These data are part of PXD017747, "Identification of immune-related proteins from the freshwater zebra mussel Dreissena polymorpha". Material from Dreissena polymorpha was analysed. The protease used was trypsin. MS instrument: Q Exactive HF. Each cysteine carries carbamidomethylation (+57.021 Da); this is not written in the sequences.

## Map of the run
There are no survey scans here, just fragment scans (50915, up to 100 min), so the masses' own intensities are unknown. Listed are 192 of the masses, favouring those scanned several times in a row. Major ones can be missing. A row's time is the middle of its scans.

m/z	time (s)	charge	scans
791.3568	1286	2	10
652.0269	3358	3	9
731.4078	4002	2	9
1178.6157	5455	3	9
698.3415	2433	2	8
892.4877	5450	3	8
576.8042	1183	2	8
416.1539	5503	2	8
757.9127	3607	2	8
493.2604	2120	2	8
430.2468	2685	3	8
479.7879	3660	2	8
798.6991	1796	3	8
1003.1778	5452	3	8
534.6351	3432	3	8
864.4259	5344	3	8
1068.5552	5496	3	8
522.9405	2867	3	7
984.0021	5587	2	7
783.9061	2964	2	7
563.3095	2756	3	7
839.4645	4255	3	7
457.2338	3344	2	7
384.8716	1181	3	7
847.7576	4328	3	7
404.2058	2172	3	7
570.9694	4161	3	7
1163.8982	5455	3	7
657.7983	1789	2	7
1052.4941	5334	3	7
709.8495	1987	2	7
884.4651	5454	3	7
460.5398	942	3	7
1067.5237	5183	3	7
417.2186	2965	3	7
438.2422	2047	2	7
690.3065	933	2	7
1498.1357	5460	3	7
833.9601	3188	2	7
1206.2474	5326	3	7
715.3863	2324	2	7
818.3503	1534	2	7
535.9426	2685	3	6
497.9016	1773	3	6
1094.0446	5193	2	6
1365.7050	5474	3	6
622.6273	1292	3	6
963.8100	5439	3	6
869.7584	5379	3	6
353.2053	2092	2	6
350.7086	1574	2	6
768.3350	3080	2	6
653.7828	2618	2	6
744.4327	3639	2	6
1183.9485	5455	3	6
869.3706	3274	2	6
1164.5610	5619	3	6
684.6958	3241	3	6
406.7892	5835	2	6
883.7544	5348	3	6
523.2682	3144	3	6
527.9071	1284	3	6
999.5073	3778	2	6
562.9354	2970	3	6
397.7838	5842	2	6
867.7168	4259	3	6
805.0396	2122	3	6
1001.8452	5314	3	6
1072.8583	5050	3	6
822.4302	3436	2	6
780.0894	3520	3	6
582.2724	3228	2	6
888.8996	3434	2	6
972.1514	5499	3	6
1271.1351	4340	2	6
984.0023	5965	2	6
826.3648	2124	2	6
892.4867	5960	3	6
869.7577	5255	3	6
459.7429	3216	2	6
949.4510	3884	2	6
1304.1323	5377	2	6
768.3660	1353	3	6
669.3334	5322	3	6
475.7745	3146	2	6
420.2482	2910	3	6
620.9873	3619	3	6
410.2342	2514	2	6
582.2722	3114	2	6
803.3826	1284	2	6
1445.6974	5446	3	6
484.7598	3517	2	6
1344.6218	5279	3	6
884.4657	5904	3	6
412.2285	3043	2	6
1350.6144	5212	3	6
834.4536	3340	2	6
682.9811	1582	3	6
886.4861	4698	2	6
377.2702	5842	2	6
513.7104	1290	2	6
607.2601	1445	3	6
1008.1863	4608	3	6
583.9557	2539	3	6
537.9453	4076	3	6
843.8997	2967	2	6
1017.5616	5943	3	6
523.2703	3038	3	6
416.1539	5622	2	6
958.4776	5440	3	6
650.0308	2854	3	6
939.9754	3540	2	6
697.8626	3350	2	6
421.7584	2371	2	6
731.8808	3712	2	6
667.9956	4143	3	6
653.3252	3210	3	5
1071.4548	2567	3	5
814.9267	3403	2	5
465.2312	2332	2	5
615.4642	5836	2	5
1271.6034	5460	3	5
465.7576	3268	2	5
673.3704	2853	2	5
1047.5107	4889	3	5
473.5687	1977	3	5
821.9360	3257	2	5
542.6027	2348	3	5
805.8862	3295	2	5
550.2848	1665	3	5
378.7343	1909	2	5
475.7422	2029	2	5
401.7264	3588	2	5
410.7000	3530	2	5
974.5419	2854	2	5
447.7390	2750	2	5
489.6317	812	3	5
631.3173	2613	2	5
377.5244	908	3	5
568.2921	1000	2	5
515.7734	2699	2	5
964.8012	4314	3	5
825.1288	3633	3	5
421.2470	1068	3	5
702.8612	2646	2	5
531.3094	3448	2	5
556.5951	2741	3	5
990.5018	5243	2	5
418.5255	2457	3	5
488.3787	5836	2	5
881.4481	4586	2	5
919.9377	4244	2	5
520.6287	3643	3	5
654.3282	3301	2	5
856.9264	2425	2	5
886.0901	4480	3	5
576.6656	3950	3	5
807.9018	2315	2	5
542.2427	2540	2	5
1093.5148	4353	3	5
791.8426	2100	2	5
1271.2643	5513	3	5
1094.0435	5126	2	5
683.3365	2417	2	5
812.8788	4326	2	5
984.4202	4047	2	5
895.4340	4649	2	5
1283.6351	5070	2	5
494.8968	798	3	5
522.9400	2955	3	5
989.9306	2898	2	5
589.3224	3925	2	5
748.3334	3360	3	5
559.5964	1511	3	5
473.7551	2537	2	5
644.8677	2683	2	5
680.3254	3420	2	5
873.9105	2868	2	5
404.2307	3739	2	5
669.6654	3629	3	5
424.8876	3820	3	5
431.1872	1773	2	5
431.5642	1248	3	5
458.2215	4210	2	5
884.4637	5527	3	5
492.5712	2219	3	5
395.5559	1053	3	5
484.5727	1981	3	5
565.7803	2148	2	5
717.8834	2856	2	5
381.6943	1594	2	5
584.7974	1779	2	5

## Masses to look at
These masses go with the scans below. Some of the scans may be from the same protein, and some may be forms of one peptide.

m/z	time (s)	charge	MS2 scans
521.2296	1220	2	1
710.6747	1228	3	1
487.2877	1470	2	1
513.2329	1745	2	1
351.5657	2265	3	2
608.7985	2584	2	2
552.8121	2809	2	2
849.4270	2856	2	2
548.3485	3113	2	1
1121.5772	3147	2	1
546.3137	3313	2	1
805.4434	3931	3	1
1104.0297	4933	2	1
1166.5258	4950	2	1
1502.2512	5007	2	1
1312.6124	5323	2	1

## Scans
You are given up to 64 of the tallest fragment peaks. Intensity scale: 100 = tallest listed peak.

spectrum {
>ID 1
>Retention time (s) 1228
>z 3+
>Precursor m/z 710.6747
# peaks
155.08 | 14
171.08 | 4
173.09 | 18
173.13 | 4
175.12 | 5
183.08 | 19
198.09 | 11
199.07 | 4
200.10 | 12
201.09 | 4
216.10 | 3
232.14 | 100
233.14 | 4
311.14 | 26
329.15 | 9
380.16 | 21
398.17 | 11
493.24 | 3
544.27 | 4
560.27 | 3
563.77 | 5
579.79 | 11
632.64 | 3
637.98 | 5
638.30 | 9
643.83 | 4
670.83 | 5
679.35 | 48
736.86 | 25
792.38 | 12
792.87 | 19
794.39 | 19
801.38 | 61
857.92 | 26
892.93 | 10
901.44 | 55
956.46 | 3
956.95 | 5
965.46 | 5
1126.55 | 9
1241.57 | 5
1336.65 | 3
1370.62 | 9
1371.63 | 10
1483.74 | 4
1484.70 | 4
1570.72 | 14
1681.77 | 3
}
Identified fragments: 232.14 -> y2 | 801.38 -> y14^2 | 901.44 -> y16^2 | 679.35 -> y12^2 | 311.14 -> b3-H2O | 857.92 -> y15^2 | 736.86 -> y13^2 | 792.87 -> y14-NH3^2 | 794.39 -> y7 | 183.08 -> b2-H2O | 173.09 -> a2 | 1570.72 -> b14 | 200.10 -> internal AQ | 792.38 -> y14-H2O^2 | 398.17 -> b4-H2O | 198.09 -> internal QS-H2O | 579.79 -> y10^2 | 892.93 -> y16-NH3^2 | 329.15 -> b3 | 956.95 -> y17-NH3^2 | 670.83 -> y12-NH3^2 | 175.12 -> y1 | 965.46 -> y17^2 | 544.27 -> y9^2 | 643.83 -> y11^2 | 201.09 -> b2 | 1336.65 -> b12 | 956.46 -> y17-H2O^2 | 560.27 -> y5 | 216.10 -> internal QS
Potential peptides:
1) EAQSIEDAQAHRPHNVDGR | 0.99

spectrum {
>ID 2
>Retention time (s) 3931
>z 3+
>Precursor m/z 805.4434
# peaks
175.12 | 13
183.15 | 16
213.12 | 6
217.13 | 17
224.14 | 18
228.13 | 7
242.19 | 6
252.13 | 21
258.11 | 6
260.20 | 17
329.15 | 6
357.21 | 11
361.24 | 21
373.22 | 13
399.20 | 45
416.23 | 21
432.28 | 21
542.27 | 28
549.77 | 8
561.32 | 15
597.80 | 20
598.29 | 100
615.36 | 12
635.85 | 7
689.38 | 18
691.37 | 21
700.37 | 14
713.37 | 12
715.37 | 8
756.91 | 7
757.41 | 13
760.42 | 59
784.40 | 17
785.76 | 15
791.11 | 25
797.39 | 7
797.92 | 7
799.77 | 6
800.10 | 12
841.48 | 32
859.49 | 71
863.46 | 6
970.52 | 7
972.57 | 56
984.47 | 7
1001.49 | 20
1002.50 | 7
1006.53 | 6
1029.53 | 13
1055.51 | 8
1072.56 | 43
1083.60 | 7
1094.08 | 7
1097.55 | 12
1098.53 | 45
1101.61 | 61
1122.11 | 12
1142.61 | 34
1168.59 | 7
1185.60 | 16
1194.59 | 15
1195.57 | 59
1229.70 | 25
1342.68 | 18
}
Identified fragments: no assignments
Potential peptides: unassigned

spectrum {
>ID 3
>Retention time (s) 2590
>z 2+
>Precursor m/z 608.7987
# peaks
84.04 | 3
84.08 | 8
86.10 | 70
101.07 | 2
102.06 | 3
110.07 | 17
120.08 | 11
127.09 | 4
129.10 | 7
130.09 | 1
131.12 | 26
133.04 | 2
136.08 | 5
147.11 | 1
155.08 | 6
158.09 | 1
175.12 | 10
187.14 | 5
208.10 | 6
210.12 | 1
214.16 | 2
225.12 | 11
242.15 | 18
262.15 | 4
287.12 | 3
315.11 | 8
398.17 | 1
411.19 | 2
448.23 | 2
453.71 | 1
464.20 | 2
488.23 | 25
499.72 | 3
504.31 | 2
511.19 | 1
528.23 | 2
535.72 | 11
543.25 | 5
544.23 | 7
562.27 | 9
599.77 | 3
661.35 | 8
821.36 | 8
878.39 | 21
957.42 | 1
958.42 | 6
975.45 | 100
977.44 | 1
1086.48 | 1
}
Identified fragments: 975.45 -> y8 | 86.10 -> imm. L/I | 488.23 -> y8^2 | 878.39 -> y7 | 242.15 -> b2 | 225.12 -> b2-NH3 | 175.12 -> y1 | 562.27 -> y4 | 661.35 -> y5 | 315.11 -> internal PGC | 958.42 -> y8-NH3 | 155.08 -> internal PG | 543.25 -> y9-H2O^2 | 127.09 -> internal PG-CO | 262.15 -> y2 | 84.04 -> imm. Q-NH3 | 448.23 -> y3 | 411.19 -> y6^2 | 214.16 -> a2 | 101.07 -> imm. Q | 133.04 -> imm. C(cam) | 1086.48 -> y9-NH3 | 158.09 -> y1-NH3
Potential peptides:
1) IQPGCVNWSR | 0.99

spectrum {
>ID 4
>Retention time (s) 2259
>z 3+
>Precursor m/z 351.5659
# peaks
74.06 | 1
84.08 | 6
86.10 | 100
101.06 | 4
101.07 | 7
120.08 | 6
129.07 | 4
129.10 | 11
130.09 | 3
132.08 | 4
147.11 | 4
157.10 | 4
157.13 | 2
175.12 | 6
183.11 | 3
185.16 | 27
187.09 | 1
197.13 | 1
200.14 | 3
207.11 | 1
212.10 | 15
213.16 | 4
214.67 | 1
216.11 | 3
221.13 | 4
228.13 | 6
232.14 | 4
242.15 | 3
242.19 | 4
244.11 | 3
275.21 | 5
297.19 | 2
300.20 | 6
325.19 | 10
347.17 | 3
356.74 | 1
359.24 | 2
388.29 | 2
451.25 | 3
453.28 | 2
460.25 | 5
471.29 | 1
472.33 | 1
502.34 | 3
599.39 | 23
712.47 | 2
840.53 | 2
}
Identified fragments: 86.10 -> imm. L/I | 185.16 -> a2 | 599.39 -> y5 | 212.10 -> internal PN | 129.10 -> y1-H2O | 325.19 -> internal LPN | 101.07 -> internal GA-CO | 84.08 -> imm. K-NH3 | 228.13 -> internal NI | 300.20 -> y5^2 | 275.21 -> y2 | 147.11 -> y1 | 242.19 -> a3 | 213.16 -> b2 | 129.07 -> internal GA | 157.10 -> internal VG | 130.09 -> y1-NH3 | 502.34 -> y4 | 200.14 -> internal NI-CO | 242.15 -> internal GAL | 840.53 -> y8 | 453.28 -> internal PNIK | 388.29 -> y3 | 712.47 -> y6 | 74.06 -> y1^2 | 356.74 -> y6^2
Potential peptides:
1) LVGALPNIKK | 0.99

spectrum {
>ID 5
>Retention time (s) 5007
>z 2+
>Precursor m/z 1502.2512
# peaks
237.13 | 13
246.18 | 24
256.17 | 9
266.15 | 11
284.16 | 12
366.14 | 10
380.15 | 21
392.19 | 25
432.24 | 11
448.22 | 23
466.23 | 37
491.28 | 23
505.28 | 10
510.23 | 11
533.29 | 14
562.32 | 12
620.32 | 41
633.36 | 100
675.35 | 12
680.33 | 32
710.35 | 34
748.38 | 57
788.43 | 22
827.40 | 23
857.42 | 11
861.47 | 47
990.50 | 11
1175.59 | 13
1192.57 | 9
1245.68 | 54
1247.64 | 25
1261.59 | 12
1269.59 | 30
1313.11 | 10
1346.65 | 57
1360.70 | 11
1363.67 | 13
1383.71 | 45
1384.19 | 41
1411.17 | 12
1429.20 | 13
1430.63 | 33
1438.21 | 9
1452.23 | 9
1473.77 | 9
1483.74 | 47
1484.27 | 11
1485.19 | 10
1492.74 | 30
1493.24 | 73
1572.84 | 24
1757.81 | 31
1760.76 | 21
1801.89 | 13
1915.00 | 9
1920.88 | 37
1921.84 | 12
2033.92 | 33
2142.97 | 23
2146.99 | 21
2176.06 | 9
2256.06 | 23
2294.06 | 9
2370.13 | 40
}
Identified fragments: 633.36 -> y7 | 1493.24 -> p-NH3^2 | 1346.65 -> y25-NH3^2 | 748.38 -> y8 | 1245.68 -> y12 | 861.47 -> y9 | 2370.13 -> b21 | 1430.63 -> b13 | 680.33 -> b7 | 1757.81 -> b16 | 1492.74 -> p-H2O^2 | 1572.84 -> y15 | 827.40 -> b8 | 491.28 -> y5 | 237.13 -> b2 | 562.32 -> y6 | 1360.70 -> y13 | 510.23 -> b5 | 2176.06 -> y20 | 1915.00 -> y18 | 1473.77 -> y14 | 1452.23 -> y27^2
Potential peptides:
1) VHGSEGLFCTINDVIDREVLDAAGSSLK picked at isotope +1 | 0.99

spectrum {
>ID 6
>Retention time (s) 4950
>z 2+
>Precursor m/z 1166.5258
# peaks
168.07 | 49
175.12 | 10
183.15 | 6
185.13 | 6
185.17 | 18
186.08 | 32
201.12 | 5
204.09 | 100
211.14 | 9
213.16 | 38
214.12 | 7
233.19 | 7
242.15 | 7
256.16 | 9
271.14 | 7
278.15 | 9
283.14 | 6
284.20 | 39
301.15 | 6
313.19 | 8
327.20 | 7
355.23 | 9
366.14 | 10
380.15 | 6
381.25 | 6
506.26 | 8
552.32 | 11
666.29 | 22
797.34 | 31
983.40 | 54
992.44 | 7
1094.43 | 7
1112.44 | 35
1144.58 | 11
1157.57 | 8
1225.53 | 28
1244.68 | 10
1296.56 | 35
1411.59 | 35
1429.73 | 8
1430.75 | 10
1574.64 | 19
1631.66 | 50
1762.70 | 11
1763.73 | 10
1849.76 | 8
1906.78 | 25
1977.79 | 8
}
Identified fragments: 983.40 -> y8 | 1631.66 -> y14 | 284.20 -> b3 | 213.16 -> b2 | 1112.44 -> y9 | 1296.56 -> y11 | 1411.59 -> y12 | 797.34 -> y6 | 1225.53 -> y10 | 1906.78 -> y17 | 666.29 -> y5 | 1574.64 -> y13 | 185.17 -> a2 | 552.32 -> b7-H2O | 1762.70 -> y15 | 256.16 -> internal LAA | 278.15 -> y2 | 355.23 -> b4 | 1977.79 -> y18 | 1849.76 -> y16 | 506.26 -> y4 | 1094.43 -> y9-H2O | 271.14 -> internal AAAG | 327.20 -> internal LAAA | 214.12 -> internal AAA | 185.13 -> internal LA
Potential peptides:
1) VLAAAGSMGYDALEGEMCDLMK | 0.99

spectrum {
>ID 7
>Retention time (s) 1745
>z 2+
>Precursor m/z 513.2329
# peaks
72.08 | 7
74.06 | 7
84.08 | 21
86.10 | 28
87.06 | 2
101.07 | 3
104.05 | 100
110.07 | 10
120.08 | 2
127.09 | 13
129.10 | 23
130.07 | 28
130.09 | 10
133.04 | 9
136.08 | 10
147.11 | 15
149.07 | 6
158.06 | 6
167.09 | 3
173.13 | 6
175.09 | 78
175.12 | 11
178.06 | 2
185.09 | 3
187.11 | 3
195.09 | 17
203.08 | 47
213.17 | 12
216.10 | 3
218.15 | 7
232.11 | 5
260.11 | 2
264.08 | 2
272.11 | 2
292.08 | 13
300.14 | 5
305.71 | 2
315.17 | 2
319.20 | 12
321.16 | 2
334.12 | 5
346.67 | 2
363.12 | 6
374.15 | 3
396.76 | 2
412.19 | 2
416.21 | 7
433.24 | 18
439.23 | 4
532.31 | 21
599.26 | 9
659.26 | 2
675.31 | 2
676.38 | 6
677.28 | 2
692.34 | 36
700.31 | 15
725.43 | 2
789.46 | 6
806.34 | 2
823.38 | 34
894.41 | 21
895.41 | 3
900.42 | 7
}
Identified fragments: 104.05 -> imm. M | 175.09 -> a2 | 203.08 -> b2 | 692.34 -> y6 | 823.38 -> y7 | 129.10 -> y1-H2O | 532.31 -> y5 | 84.08 -> imm. K-NH3 | 894.41 -> y8 | 433.24 -> y4 | 147.11 -> y1 | 292.08 -> internal MC | 319.20 -> y3 | 130.09 -> y1-NH3 | 133.04 -> imm. C(cam) | 218.15 -> y2 | 74.06 -> imm. T | 416.21 -> y4-NH3 | 72.08 -> imm. V | 363.12 -> internal AMC | 232.11 -> internal CV-CO | 334.12 -> b3 | 374.15 -> internal CVN | 216.10 -> internal NT | 260.11 -> internal CV | 315.17 -> internal VNT | 675.31 -> y6-NH3 | 346.67 -> y6^2 | 412.19 -> y7^2 | 806.34 -> y7-NH3 | 87.06 -> imm. N | 264.08 -> internal MC-CO
Potential peptides:
1) MAMCVNTAK | 0.99

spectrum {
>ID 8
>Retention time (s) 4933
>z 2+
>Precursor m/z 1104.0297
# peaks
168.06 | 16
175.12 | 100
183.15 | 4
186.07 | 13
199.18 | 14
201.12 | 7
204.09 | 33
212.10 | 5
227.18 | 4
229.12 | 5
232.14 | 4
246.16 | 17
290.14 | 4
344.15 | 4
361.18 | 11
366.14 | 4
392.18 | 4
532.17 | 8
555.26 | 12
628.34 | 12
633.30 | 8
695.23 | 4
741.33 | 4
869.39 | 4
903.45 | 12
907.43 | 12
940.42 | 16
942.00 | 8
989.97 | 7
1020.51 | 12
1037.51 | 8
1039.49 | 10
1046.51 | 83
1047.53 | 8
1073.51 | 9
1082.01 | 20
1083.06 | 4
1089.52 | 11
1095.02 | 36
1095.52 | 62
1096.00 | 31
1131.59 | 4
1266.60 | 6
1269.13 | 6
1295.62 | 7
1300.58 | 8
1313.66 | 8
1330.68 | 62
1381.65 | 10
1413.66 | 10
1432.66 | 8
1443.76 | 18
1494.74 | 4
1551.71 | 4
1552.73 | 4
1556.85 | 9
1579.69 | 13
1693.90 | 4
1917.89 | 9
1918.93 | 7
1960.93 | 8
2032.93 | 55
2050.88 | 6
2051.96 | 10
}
Identified fragments: no assignments
Potential peptides: no peptide assigned

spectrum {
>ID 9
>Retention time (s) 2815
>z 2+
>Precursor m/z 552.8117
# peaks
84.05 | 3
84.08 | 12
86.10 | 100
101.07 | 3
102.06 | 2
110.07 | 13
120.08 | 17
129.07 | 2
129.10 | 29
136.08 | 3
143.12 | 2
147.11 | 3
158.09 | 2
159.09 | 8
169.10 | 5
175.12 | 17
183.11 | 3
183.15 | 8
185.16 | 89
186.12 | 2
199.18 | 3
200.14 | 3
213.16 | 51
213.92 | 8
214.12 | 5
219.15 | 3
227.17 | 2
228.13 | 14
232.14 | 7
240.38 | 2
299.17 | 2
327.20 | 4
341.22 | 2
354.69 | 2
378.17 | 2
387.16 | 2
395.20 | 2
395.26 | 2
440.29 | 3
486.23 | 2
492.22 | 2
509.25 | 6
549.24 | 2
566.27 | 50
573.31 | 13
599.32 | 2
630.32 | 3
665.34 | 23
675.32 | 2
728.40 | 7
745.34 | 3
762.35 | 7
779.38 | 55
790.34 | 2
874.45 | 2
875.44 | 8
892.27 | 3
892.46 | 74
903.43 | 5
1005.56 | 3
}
Identified fragments: 86.10 -> imm. L/I | 185.16 -> a2 | 892.46 -> y8 | 779.38 -> y7 | 213.16 -> b2 | 566.27 -> y5 | 665.34 -> y6 | 175.12 -> y1 | 228.13 -> internal LN | 875.44 -> y8-NH3 | 762.35 -> y7-NH3 | 509.25 -> y4 | 214.12 -> internal NV | 327.20 -> internal LNV | 200.14 -> internal LN-CO | 136.08 -> imm. Y | 199.18 -> internal IL-CO | 440.29 -> b4 | 549.24 -> y5-NH3 | 158.09 -> y1-NH3 | 341.22 -> internal ILN | 395.20 -> y3 | 186.12 -> internal NV-CO | 378.17 -> y3-NH3 | 492.22 -> y4-NH3 | 227.17 -> internal IL
Potential peptides:
1) VILNVGNGYR | 0.99

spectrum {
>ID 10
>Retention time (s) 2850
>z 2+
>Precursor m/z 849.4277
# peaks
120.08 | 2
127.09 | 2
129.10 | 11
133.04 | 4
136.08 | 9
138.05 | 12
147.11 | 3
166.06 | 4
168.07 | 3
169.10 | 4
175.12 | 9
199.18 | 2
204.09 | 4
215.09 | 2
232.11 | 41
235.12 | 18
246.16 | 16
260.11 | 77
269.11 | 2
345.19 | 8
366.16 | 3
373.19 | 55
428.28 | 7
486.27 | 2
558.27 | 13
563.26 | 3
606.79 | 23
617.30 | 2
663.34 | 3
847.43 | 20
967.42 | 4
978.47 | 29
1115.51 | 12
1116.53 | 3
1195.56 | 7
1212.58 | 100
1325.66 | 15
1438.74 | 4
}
Identified fragments: 1212.58 -> y11 | 260.11 -> b2 | 373.19 -> b3 | 232.11 -> a2 | 978.47 -> y9 | 606.79 -> y11^2 | 847.43 -> y8 | 235.12 -> internal PH | 246.16 -> y2 | 1325.66 -> y12 | 558.27 -> y10^2 | 175.12 -> y1 | 345.19 -> a3 | 1195.56 -> y11-NH3 | 1438.74 -> y13 | 133.04 -> a1 | 366.16 -> internal PHM | 663.34 -> y12^2 | 269.11 -> internal HM | 486.27 -> b4
Potential peptides:
1) CVILPHMGTNTVEAR | 0.99

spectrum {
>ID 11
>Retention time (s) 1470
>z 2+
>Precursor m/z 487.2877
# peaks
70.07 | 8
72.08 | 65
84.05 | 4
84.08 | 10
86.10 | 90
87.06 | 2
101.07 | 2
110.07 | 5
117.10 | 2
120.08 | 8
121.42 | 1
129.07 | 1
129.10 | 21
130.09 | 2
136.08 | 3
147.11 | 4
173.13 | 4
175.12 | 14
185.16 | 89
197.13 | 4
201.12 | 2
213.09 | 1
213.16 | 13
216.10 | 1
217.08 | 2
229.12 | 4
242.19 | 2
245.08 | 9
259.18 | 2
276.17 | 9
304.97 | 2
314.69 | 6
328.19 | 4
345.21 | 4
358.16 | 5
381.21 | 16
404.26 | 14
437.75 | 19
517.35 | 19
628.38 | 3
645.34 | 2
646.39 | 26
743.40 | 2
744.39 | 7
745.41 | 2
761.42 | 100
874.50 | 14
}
Identified fragments: 761.42 -> y6 | 86.10 -> imm. L/I | 185.16 -> a2 | 72.08 -> imm. V | 646.39 -> y5 | 129.10 -> y1-H2O | 517.35 -> y4 | 437.75 -> y7^2 | 381.21 -> y6^2 | 874.50 -> y7 | 213.16 -> b2 | 84.08 -> imm. K-NH3 | 245.08 -> internal DE | 744.39 -> y6-NH3 | 314.69 -> y5-H2O^2 | 358.16 -> internal IDE | 84.05 -> imm. E-H2O | 229.12 -> internal ID | 328.19 -> b3 | 147.11 -> y1 | 628.38 -> y5-H2O | 130.09 -> y1-NH3 | 217.08 -> internal DE-CO | 259.18 -> y4^2 | 743.40 -> y6-H2O | 201.12 -> y2-NH3
Potential peptides:
1) VIDEK(carb)KAK | 0.40
2) VIEDK(carb)KAK | 0.20
3) VIEDKK(carb)AK | 0.15
4) another sequence or form | 0.25

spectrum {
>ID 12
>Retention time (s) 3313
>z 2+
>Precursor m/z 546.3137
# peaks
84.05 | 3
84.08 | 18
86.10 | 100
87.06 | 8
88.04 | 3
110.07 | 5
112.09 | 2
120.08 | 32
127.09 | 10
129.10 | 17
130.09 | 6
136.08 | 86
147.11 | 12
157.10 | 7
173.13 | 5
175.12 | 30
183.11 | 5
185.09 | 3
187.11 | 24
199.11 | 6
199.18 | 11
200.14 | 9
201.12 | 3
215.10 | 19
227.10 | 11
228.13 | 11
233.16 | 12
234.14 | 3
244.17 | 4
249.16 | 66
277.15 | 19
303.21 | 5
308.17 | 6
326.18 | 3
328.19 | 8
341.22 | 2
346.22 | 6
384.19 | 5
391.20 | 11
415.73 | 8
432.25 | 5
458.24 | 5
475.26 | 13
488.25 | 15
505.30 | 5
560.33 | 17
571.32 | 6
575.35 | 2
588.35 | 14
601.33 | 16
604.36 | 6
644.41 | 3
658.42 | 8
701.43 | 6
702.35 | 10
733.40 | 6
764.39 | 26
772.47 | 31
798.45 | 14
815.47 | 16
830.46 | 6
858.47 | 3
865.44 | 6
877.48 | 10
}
Identified fragments: 86.10 -> imm. L/I | 136.08 -> imm. Y | 249.16 -> a2 | 175.12 -> y1 | 277.15 -> b2 | 815.47 -> y6 | 588.35 -> y4 | 798.45 -> y6-NH3 | 475.26 -> y3 | 391.20 -> b3 | 228.13 -> internal LN | 200.14 -> internal LN-CO | 87.06 -> imm. N | 701.43 -> y5 | 571.32 -> y4-NH3 | 346.22 -> y2 | 458.24 -> y3-NH3 | 84.05 -> imm. E-H2O | 112.09 -> imm. R-NH3 | 341.22 -> internal LNL
Potential peptides:
1) YLNLIEK(carb)R | 0.90

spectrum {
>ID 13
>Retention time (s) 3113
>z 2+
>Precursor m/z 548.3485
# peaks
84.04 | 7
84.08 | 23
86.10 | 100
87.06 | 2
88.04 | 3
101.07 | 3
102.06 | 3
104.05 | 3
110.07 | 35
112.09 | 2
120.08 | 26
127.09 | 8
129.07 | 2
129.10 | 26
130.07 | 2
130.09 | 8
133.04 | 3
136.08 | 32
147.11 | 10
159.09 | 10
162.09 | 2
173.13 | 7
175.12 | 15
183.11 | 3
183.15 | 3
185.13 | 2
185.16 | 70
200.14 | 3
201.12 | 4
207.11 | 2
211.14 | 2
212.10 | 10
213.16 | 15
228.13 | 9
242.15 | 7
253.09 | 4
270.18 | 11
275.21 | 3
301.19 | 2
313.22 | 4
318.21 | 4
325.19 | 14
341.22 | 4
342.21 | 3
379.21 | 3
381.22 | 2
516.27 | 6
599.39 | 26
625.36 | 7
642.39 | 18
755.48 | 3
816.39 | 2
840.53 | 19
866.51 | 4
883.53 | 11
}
Relative to scan 4, this peptide measures about 43.01 Da heavier. Shared peaks include scan 4's b2 and y1. Shifted by that mass: scan 4's y2 to 318.21, y5 to 642.39, y6 to 755.48, y8 to 883.53.
Identified fragments: 86.10 -> imm. L/I | 185.16 -> a2 | 129.10 -> y1-H2O | 84.08 -> imm. K-NH3 | 642.39 -> y5 | 213.16 -> b2 | 325.19 -> internal LPN | 270.18 -> b3 | 883.53 -> y8 | 147.11 -> y1 | 212.10 -> internal PN | 228.13 -> internal NI | 130.09 -> y1-NH3 | 242.15 -> internal GAL | 625.36 -> y5-NH3 | 866.51 -> y8-NH3 | 341.22 -> b4 | 318.21 -> y2 | 313.22 -> a4 | 101.07 -> internal GA-CO | 183.15 -> internal LP-CO | 755.48 -> y6 | 200.14 -> internal NI-CO | 301.19 -> y2-NH3 | 87.06 -> imm. N | 211.14 -> internal LP | 129.07 -> internal GA | 185.13 -> internal AL
Potential peptides:
1) LVGALPNIK(carb)K | 0.85
2) another sequence or form | 0.15

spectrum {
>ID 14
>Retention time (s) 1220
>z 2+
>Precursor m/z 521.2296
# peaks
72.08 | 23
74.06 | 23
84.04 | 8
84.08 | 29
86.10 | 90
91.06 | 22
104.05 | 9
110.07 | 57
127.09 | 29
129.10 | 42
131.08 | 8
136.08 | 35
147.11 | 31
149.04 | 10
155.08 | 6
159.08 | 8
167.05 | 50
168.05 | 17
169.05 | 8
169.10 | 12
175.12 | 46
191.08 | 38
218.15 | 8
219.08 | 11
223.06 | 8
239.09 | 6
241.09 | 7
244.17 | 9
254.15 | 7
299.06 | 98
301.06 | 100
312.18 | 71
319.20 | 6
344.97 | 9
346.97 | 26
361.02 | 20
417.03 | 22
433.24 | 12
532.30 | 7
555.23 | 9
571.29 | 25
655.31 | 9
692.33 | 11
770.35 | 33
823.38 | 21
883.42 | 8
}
Relative to scan 7, the neutral mass is about 15.99 Da heavier. The peaks in common include scan 7's y1, y2, y3, y4, y5, y6 and y7. Moved by the same mass: scan 7's b2 to 219.08.
Identified fragments: 129.10 -> y1-H2O | 191.08 -> a2 | 147.11 -> y1 | 84.08 -> imm. K-NH3 | 72.08 -> imm. V | 74.06 -> imm. T | 823.38 -> y7 | 433.24 -> y4 | 692.33 -> y6 | 219.08 -> b2 | 104.05 -> imm. M | 218.15 -> y2 | 532.30 -> y5 | 319.20 -> y3 | 155.08 -> b2-CH4SO
Potential peptides:
1) M(ox)AMCVNTAK | 0.99

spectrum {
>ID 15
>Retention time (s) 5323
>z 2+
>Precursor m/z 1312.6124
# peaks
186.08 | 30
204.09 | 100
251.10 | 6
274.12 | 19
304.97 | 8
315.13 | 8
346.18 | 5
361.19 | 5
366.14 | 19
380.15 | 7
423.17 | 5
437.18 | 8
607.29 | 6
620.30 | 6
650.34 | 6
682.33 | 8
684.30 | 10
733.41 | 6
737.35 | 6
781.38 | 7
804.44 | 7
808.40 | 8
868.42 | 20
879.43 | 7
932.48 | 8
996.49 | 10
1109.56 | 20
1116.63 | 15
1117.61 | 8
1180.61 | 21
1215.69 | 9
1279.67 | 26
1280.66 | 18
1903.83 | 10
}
Identified fragments: no assignments
Potential peptides: not identified

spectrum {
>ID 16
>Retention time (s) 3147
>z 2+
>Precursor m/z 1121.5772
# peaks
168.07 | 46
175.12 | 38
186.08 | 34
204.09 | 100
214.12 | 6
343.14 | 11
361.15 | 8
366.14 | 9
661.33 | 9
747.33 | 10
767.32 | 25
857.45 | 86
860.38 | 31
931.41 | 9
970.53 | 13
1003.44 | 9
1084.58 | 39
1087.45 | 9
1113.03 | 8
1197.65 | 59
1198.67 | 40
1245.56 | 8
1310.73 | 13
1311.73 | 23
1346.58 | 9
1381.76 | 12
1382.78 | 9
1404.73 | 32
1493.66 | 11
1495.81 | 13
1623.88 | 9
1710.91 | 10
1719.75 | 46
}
Identified fragments: no assignments
Potential peptides: no reliable match

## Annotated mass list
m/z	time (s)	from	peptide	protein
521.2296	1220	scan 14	M(ox)AMCVNTAK	Glyoxylate reductase/hydroxypyruvate reductase (A0A9D4F1R7)
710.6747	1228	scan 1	EAQSIEDAQAHRPHNVDGR	RRM domain-containing protein (A0A9D4J5B4)
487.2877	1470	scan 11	VIDEK(carb)KAK (only a guess)	-
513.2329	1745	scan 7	MAMCVNTAK	Glyoxylate reductase/hydroxypyruvate reductase (A0A9D4F1R7)
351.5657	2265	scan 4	LVGALPNIKK	Glutathione S-transferase (A0A9D4MPN1)
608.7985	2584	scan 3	IQPGCVNWSR	Calponin-homology (CH) domain-containing protein (A0A9D4RUM4)
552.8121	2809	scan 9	VILNVGNGYR	C1q domain-containing protein (A0A9D4S304)
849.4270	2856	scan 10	CVILPHMGTNTVEAR	Glyoxylate reductase/hydroxypyruvate reductase (A0A9D4F1R7)
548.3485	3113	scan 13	LVGALPNIK(carb)K	Glutathione S-transferase (A0A9D4MPN1)
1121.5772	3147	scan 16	unlabelled	-
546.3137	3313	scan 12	YLNLIEK(carb)R	Glutathione S-transferase (A0A9D4MPN1)
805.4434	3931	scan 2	unlabelled	-
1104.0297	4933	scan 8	unlabelled	-
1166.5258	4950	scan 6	VLAAAGSMGYDALEGEMCDLMK	Heat shock protein 60 (A0A9D4HIY9)
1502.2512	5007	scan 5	VHGSEGLFCTINDVIDREVLDAAGSSLK picked at isotope +1	Glyoxylate reductase/hydroxypyruvate reductase (A0A9D4F1R7)
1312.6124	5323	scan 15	unlabelled	-

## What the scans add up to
- Scans 4, 12 and 13: 2 peptides of Glutathione S-transferase (DPMN_004073, A0A9D4MPN1). These scans cover residues 130-137 and 191-200 of its 210 residues.
- Scans 5, 7, 10 and 14: 3 peptides of Glyoxylate reductase/hydroxypyruvate reductase (DPMN_168423, A0A9D4F1R7). These scans cover residues 44-71 and 281-304 of its 311 residues.